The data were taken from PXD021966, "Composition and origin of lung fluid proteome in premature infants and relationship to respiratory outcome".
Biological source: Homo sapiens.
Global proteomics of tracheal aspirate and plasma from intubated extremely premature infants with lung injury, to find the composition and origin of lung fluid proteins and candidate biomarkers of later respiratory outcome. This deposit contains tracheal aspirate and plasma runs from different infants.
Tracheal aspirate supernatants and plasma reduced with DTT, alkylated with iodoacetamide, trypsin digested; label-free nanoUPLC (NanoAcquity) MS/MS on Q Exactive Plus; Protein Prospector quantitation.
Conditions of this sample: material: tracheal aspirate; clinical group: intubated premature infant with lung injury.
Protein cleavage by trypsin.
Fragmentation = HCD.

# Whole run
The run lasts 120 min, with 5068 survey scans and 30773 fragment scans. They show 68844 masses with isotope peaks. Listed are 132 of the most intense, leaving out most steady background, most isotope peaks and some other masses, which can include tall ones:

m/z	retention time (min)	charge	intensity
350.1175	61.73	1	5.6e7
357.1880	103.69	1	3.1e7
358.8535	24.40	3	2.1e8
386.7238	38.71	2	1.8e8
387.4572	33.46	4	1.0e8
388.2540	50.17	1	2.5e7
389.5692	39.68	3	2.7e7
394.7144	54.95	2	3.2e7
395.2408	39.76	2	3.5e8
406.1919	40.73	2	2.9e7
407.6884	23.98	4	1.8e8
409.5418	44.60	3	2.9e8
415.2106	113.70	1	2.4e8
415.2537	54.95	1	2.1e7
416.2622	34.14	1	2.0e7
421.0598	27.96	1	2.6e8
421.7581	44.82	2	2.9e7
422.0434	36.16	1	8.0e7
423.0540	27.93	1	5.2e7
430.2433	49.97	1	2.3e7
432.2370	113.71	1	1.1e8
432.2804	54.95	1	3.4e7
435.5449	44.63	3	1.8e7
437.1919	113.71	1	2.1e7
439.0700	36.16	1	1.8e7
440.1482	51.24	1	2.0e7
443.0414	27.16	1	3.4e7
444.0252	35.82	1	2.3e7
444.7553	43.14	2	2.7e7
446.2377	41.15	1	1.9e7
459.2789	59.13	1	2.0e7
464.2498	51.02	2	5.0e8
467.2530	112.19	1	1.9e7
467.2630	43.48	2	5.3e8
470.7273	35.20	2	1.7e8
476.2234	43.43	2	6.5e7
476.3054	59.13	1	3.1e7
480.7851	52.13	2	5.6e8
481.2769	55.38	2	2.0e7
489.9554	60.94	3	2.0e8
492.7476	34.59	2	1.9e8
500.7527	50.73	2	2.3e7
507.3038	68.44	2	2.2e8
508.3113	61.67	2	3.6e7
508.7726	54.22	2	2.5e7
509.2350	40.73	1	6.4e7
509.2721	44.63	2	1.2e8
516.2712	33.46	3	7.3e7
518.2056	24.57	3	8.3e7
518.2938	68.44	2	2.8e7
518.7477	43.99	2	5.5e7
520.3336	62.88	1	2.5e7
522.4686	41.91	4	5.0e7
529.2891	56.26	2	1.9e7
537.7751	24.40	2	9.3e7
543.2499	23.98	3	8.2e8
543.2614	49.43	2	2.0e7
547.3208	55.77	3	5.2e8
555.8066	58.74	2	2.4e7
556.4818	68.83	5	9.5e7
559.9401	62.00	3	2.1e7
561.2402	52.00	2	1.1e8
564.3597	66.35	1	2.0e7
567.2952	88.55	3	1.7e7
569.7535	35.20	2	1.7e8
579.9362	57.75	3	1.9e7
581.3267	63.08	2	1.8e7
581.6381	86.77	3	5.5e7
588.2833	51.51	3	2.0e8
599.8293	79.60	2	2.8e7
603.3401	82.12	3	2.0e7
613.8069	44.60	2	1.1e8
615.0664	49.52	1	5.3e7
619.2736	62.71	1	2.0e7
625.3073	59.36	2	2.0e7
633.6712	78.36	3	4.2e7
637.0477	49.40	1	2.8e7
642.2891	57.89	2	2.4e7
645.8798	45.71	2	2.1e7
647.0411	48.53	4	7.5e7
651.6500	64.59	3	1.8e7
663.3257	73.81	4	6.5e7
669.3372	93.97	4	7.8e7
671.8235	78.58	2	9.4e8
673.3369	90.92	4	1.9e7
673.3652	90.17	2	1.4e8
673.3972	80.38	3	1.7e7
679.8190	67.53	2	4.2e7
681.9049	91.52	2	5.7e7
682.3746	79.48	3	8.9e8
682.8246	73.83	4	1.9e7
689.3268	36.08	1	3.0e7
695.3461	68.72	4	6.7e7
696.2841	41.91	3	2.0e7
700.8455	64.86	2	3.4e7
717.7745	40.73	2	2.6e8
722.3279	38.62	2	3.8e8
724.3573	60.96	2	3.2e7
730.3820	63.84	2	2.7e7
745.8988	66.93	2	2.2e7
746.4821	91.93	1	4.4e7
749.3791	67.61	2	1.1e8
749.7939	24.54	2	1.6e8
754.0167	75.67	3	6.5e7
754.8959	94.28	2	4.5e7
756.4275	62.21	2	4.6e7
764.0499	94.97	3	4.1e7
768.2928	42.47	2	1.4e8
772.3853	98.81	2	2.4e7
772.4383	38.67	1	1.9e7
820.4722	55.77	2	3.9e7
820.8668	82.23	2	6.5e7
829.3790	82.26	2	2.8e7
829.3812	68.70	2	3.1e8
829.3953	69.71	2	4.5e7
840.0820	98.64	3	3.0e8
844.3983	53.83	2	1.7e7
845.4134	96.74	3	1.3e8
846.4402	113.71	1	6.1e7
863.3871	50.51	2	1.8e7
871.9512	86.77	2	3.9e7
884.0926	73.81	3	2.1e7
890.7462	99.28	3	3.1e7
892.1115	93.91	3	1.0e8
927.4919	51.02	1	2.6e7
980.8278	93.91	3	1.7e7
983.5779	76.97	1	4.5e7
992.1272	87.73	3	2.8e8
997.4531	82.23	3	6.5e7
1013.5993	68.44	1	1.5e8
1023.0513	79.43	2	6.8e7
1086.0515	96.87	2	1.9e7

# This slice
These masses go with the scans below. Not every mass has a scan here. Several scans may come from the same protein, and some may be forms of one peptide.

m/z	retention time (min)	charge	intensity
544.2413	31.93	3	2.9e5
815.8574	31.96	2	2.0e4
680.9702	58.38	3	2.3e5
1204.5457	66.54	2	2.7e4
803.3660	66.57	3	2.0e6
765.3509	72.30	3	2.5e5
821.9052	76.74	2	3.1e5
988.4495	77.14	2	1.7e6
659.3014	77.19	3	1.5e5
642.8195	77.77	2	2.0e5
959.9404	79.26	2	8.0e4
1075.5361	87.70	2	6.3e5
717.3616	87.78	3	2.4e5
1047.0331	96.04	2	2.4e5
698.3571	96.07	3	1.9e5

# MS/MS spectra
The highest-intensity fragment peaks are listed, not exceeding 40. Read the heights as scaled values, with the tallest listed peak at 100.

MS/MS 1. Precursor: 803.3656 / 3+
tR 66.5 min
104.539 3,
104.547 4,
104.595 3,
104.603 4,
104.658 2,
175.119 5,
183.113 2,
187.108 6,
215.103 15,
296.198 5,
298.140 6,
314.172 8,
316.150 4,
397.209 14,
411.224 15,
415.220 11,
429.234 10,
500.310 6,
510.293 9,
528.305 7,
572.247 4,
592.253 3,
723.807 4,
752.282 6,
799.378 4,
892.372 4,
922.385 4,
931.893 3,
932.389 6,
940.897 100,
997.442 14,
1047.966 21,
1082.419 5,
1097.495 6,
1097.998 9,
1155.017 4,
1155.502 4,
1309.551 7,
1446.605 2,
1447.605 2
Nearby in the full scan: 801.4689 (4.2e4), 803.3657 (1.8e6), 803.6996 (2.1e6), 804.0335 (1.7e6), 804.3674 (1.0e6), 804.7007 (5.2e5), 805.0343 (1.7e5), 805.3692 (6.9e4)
Peak identities:
175.119	y1 +R
592.253	y5
752.282	y6 +C(cam)
922.385	y8 +GL
1082.419	y9 +C(cam)
1309.551	y12 +GAV
1446.605	y13 +H
723.807	y13^2
892.372	y16^2 +SSY
940.897	y17^2 +P
997.442	y18^2 +L
1047.966	y19^2 +T
1097.495	y20^2 +V
1155.017	y21^2 +D
215.103	b2 +VD
314.172	b3 +V
415.220	b4 +T
528.305	b5 +L
931.893	y17-H2O^2
932.389	y17-NH3^2
397.209	b4-H2O
510.293	b5-H2O
187.108	a2
500.310	a5
298.140	internal DVT-H2O
316.150	internal DVT
429.234	internal DVTL
572.247	internal PSSYH
1097.998	y20^2 isotope
1447.605	y13 isotope
Likeliest peptide: VDVTLPSSYHGAVC(cam)GLC(cam)GNMDR 99%
From: IgGFc-binding protein (FCGBP, Q9Y6R7)

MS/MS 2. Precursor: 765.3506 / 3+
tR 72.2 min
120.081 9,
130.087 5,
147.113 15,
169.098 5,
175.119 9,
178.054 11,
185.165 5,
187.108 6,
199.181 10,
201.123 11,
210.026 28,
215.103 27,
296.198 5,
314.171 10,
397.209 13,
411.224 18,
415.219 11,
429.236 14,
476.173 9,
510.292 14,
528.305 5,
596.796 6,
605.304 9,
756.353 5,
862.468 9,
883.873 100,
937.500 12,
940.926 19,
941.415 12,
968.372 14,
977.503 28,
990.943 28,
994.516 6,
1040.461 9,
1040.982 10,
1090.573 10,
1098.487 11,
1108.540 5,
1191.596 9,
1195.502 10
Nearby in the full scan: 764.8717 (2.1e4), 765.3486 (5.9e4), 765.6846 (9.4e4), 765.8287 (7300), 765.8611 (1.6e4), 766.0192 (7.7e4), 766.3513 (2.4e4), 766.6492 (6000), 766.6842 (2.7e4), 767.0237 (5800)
Against scan 1, the neutral mass is about 114.05 Da lighter. Recurring here: that scan's b2, b3, b4, b5 and y1. Shifted by that mass, divided by the ion's charge: that scan's y9 to 968.372, y12 to 1195.502, y17^2 to 883.873, y19^2 to 990.943, y20^2 to 1040.461.
Peak identities:
175.119	y1 +R
968.372	y9
1195.502	y12 +GAV
883.873	y17^2
990.943	y19^2 +TL
1040.461	y20^2 +V
215.103	b2 +VD
314.171	b3 +V
415.219	b4 +T
528.305	b5 +L
476.173	y9-NH3^2
397.209	b4-H2O
510.292	b5-H2O
605.304	b12-H2O^2
187.108	a2
201.123	internal VT
429.236	internal DVTL
Likeliest peptide: VDVTLPSSYHGAVCGLCGNMDR 90%
From: IgGFc-binding protein (FCGBP, Q9Y6R7)

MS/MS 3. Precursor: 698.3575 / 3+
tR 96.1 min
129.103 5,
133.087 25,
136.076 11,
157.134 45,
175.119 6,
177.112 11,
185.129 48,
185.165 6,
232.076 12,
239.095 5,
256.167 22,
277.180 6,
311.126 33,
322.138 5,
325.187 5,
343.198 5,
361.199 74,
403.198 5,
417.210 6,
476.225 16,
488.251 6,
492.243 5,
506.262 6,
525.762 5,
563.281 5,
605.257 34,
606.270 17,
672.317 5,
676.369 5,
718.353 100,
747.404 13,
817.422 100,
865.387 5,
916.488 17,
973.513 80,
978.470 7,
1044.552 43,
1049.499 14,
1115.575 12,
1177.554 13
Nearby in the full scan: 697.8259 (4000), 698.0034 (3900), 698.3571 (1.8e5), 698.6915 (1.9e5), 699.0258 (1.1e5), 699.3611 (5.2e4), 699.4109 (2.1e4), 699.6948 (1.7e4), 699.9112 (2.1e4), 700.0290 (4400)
Peak identities:
175.119	y1 +R
361.199	y2 +W
476.225	y3 +D
718.353	y5 +IE
817.422	y6 +V
916.488	y7 +V
973.513	y8 +G
1044.552	y9 +A
1115.575	y10 +A
185.129	b2 +AL
256.167	b3 +A
343.198	b4 +S
506.262	b5 +Y
676.369	b7 +VA
747.404	b8 +A
978.470	b10 +CQ
1049.499	b11 +A
325.187	b4-H2O
488.251	b5-H2O
157.134	a2
232.076	internal CQ
322.138	internal ASY
136.076	immonium Y
Likeliest peptide: ALASYVAACQAAGVVIEDWR 99%
From: IgGFc-binding protein (FCGBP, Q9Y6R7)

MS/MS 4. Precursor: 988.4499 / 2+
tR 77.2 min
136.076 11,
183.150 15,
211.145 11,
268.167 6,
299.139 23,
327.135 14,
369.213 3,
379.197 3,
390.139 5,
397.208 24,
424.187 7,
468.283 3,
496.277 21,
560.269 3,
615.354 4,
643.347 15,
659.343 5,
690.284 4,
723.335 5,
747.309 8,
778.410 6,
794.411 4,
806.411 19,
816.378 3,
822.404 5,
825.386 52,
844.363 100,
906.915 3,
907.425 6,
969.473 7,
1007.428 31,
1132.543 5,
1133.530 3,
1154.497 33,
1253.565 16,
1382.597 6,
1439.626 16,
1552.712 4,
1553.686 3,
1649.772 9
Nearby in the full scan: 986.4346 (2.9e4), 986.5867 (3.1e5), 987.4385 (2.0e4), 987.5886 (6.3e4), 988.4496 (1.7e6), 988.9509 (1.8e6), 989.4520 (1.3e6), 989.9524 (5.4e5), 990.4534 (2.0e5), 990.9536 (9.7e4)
Peak identities:
690.284	y5
747.309	y6 +G
844.363	y7 +P
1007.428	y8 +Y
1154.497	y9 +F
1253.565	y10 +V
1382.597	y11 +E
1439.626	y12 +G
1552.712	y13 +L
1649.772	y14 +P
825.386	y14^2
906.915	y15^2 +Y
327.135	b2 +YY
424.187	b3 +P
723.335	b6 +LGE
822.404	b7 +V
969.473	b8 +F
1132.543	b9 +Y
816.378	y14-H2O^2
299.139	a2
794.411	a7
183.150	internal PL-CO
211.145	internal PL
268.167	internal PLG
397.208	internal PLGE
496.277	internal PLGEV
643.347	internal PLGEVF
136.076	immonium Y
Likeliest peptide: YYPLGEVFYPGPEC(cam)ER 99%
From: IgGFc-binding protein (FCGBP, Q9Y6R7)

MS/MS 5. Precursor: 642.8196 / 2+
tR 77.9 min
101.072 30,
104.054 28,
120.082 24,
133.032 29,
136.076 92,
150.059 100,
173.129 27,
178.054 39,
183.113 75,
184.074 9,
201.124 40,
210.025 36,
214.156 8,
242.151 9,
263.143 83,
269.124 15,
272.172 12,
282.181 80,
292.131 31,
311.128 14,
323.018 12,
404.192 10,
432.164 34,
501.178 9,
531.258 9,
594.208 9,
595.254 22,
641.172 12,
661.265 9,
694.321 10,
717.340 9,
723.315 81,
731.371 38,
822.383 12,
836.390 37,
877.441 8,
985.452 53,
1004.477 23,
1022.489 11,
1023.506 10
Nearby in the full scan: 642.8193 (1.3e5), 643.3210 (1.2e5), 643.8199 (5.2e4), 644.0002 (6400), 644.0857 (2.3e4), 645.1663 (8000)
Peak identities:
150.059	y1 +M
263.143	y2 +L
717.340	y5 +YYQ
985.452	y8 +PGN
201.124	b2 +VT
731.371	b7
1022.489	b9 +YQ
183.113	b2-H2O
282.181	b3-H2O
1004.477	b9-H2O
173.129	a2
214.156	internal QL-CO
242.151	internal QL
269.124	internal PGN
292.131	internal YQ
595.254	internal PGNYY
723.315	internal PGNYYQ
101.072	immonium Q
104.054	immonium M
136.076	immonium Y
Likeliest peptide: VTVPGNYYQLM 99%
From: IgGFc-binding protein (FCGBP, Q9Y6R7)

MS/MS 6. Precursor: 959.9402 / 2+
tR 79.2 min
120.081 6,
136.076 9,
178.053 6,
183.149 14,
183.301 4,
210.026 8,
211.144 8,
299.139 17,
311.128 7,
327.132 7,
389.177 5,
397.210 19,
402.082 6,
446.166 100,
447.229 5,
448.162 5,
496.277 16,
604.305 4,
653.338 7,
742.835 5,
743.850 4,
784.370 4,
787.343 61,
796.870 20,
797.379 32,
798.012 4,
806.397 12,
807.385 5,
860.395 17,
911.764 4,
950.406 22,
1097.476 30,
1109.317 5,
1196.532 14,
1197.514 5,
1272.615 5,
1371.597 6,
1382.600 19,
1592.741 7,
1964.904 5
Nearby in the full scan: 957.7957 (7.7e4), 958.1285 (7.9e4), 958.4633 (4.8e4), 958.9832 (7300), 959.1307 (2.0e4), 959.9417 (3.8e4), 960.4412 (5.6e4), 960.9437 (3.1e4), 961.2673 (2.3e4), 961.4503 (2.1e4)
Against scan 4, this peptide measures about 57.02 Da lighter. The peaks in common include scan 4's b2. Shifted by that mass: that scan's y7 to 787.343, y8 to 950.406, y9 to 1097.476, y10 to 1196.532, y12 to 1382.600.
Peak identities:
787.343	y7
950.406	y8 +Y
1097.476	y9 +F
1196.532	y10 +V
1382.600	y12 +GE
1592.741	y14 +PL
796.870	y14^2
327.132	b2 +YY
299.139	a2
397.210	internal PLGE
496.277	internal PLGEV
120.081	immonium F
136.076	immonium Y
797.379	y14^2 isotope
Likeliest peptide: YYPLGEVFYPGPECER 90%
From: IgGFc-binding protein (FCGBP, Q9Y6R7)

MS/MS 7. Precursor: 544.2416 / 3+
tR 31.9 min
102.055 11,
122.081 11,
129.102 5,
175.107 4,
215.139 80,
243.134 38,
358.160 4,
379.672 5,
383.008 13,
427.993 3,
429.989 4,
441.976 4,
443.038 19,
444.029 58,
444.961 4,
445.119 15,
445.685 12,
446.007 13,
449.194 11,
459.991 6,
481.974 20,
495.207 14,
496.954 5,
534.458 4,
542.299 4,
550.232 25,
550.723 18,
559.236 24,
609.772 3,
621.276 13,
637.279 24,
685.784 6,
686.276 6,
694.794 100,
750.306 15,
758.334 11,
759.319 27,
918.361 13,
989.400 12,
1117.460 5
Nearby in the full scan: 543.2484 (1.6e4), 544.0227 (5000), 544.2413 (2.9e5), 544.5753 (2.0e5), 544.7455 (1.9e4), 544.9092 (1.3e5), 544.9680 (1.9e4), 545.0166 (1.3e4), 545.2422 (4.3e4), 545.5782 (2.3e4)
Peak identities:
449.194	y4
550.232	y5 +T
621.276	y6 +A
758.334	y7 +H
379.672	y7^2
918.361	y8 +C(cam)
989.400	y9 +A
495.207	y9^2
1117.460	y10 +Q
559.236	y10^2
637.279	y12^2 +GV
694.794	y13^2 +D
759.319	y14^2 +E
243.134	b2 +LE
358.160	b3 +D
550.723	y10-NH3^2
685.784	y13-H2O^2
686.276	y13-NH3^2
750.306	y14-H2O^2
215.139	a2
102.055	immonium E
Likeliest peptide: LEDGVQAC(cam)HATGC(cam)GR 99%
From: IgGFc-binding protein (FCGBP, Q9Y6R7)

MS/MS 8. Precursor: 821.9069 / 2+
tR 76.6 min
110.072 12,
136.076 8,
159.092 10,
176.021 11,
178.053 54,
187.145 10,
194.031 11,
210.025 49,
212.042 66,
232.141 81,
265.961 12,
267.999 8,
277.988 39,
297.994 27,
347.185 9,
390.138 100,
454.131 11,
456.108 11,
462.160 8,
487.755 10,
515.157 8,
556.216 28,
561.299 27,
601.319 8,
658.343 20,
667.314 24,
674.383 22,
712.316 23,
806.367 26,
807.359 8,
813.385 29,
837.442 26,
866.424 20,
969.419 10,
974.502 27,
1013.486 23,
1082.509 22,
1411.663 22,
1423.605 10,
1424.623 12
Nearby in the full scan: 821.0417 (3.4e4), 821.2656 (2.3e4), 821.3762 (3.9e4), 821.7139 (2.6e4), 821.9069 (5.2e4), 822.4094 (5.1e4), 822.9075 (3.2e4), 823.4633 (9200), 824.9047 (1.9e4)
Peak identities:
232.141	y2 +GR
561.299	y5 +TLD
674.383	y6 +I
837.442	y7 +Y
974.502	y8 +H
487.755	y8^2
601.319	y11^2 +GGI
556.216	b6
806.367	b8 +IH
969.419	b9 +Y
1082.509	b10 +I
1411.663	b13 +TLD
813.385	precursor-NH3^2
110.072	immonium H
136.076	immonium Y
Likeliest peptide: C(cam)LAN(-nh3)GGIHYITLDGR 50%
From: IgGFc-binding protein (FCGBP, Q9Y6R7), if the peptide is right

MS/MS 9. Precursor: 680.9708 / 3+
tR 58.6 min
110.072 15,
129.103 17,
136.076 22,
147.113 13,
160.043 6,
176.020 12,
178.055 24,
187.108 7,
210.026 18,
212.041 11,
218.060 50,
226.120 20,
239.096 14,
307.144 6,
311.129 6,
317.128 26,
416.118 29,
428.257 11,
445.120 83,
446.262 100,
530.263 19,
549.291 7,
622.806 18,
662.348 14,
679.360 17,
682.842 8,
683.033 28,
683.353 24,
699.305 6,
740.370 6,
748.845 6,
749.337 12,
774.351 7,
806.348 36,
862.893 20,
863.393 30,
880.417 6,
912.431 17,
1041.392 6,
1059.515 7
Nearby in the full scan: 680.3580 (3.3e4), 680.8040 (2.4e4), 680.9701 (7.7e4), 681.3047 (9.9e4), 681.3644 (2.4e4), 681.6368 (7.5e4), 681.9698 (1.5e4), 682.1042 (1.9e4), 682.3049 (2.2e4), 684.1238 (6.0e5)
Peak identities:
147.113	y1 +K
307.144	y2 +C(cam)
699.305	y12^2
748.845	y13^2 +V
806.348	y14^2 +D
862.893	y15^2 +L
912.431	y16^2 +V
218.060	b2 +GC(cam)
317.128	b3 +V
129.103	y1-H2O
774.351	y14-CH4SO^2
863.393	y15^2 isotope
Likeliest peptide: GC(cam)VLDVC(cam)M(ox)GGGDRDILC(cam)K 90%
From: IgGFc-binding protein (FCGBP, Q9Y6R7)

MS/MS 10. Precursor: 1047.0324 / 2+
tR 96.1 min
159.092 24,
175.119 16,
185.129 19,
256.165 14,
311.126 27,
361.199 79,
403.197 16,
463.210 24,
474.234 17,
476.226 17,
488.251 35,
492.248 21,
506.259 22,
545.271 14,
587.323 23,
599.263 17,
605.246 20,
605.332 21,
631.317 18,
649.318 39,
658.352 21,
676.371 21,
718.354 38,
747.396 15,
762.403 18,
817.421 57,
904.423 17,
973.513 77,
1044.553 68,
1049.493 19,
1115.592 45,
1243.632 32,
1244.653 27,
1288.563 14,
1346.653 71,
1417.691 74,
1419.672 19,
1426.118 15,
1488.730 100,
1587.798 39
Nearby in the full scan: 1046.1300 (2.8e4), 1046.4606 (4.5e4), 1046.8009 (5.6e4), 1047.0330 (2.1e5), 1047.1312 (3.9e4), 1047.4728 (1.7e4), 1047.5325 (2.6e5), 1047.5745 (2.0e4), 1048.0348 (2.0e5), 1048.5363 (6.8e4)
Same neutral mass as scan 3, in a different charge state and at about the same time. Shared peaks include scan 3's y1, y2, y3, y5, y6, y8, y9 and y10.
Peak identities:
175.119	y1 +R
361.199	y2 +W
476.226	y3 +D
718.354	y5 +IE
817.421	y6 +V
973.513	y8 +GV
1044.553	y9 +A
1115.592	y10 +A
1243.632	y11 +Q
1346.653	y12 +C
1417.691	y13 +A
1488.730	y14 +A
1587.798	y15 +V
185.129	b2 +AL
256.165	b3 +A
506.259	b5 +SY
605.332	b6 +V
676.371	b7 +A
747.396	b8 +A
488.251	b5-H2O
587.323	b6-H2O
658.352	b7-H2O
159.092	immonium W
Likeliest peptide: ALASYVAACQAAGVVIEDWR 99%
From: IgGFc-binding protein (FCGBP, Q9Y6R7)

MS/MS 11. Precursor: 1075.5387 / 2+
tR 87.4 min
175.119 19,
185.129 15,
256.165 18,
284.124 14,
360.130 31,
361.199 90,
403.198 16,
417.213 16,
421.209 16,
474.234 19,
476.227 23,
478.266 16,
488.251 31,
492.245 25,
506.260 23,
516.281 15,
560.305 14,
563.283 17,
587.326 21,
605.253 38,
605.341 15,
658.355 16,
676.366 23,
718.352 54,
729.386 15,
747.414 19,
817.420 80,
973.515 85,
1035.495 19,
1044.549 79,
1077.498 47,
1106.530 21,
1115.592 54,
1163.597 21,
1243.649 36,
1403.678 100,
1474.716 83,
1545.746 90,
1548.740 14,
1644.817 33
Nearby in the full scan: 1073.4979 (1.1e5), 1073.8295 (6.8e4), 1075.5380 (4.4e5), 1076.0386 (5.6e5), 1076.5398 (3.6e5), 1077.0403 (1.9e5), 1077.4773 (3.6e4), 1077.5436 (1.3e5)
Compared with scan 3, the neutral mass is about 57.01 Da heavier. Recurring here: that scan's y1, y2, y3, y5, y6, y8, y9 and y10. Moved by the same mass: scan 3's b10 to 1035.495, b11 to 1106.530.
Peak identities:
175.119	y1 +R
361.199	y2 +W
476.227	y3 +D
718.352	y5 +IE
817.420	y6 +V
973.515	y8 +GV
1044.549	y9 +A
1115.592	y10 +A
1243.649	y11 +Q
1403.678	y12 +C(cam)
1474.716	y13 +A
1545.746	y14 +A
1644.817	y15 +V
185.129	b2 +AL
256.165	b3 +A
506.260	b5 +SY
676.366	b7 +VA
747.414	b8 +A
1035.495	b10 +C(cam)Q
1106.530	b11 +A
488.251	b5-H2O
587.326	b6-H2O
658.355	b7-H2O
729.386	b8-H2O
478.266	a5
421.209	internal ASYV
Likeliest peptide: ALASYVAAC(cam)QAAGVVIEDWR 99%
From: IgGFc-binding protein (FCGBP, Q9Y6R7)

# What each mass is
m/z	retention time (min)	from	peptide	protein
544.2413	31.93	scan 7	LEDGVQAC(cam)HATGC(cam)GR	FCGBP
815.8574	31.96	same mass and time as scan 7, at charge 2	LEDGVQAC(cam)HATGC(cam)GR	FCGBP
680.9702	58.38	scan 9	GC(cam)VLDVC(cam)M(ox)GGGDRDILC(cam)K	FCGBP
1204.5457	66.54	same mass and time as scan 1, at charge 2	VDVTLPSSYHGAVC(cam)GLC(cam)GNMDR	FCGBP
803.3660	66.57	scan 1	VDVTLPSSYHGAVC(cam)GLC(cam)GNMDR	FCGBP
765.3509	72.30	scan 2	VDVTLPSSYHGAVCGLCGNMDR	FCGBP
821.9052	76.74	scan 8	C(cam)LAN(-nh3)GGIHYITLDGR (uncertain)	FCGBP, if the peptide is right
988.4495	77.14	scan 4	YYPLGEVFYPGPEC(cam)ER	FCGBP
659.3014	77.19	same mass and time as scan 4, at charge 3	YYPLGEVFYPGPEC(cam)ER	FCGBP
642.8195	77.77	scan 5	VTVPGNYYQLM	FCGBP
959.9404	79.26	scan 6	YYPLGEVFYPGPECER	FCGBP
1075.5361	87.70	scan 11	ALASYVAAC(cam)QAAGVVIEDWR	FCGBP
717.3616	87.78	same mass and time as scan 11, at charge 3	ALASYVAAC(cam)QAAGVVIEDWR	FCGBP
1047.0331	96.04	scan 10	ALASYVAACQAAGVVIEDWR	FCGBP
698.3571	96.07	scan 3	ALASYVAACQAAGVVIEDWR	FCGBP

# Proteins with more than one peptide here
- Scans 1, 2, 3, 4, 5, 6, 7, 9, 10 and 11: 6 peptides of IgGFc-binding protein (FCGBP, Q9Y6R7). These scans cover residues 1799-1820, 1904-1941, 2577-2587, 4800-4815 and 4841-4855 of its 5405 residues. Scan 8 may belong here too.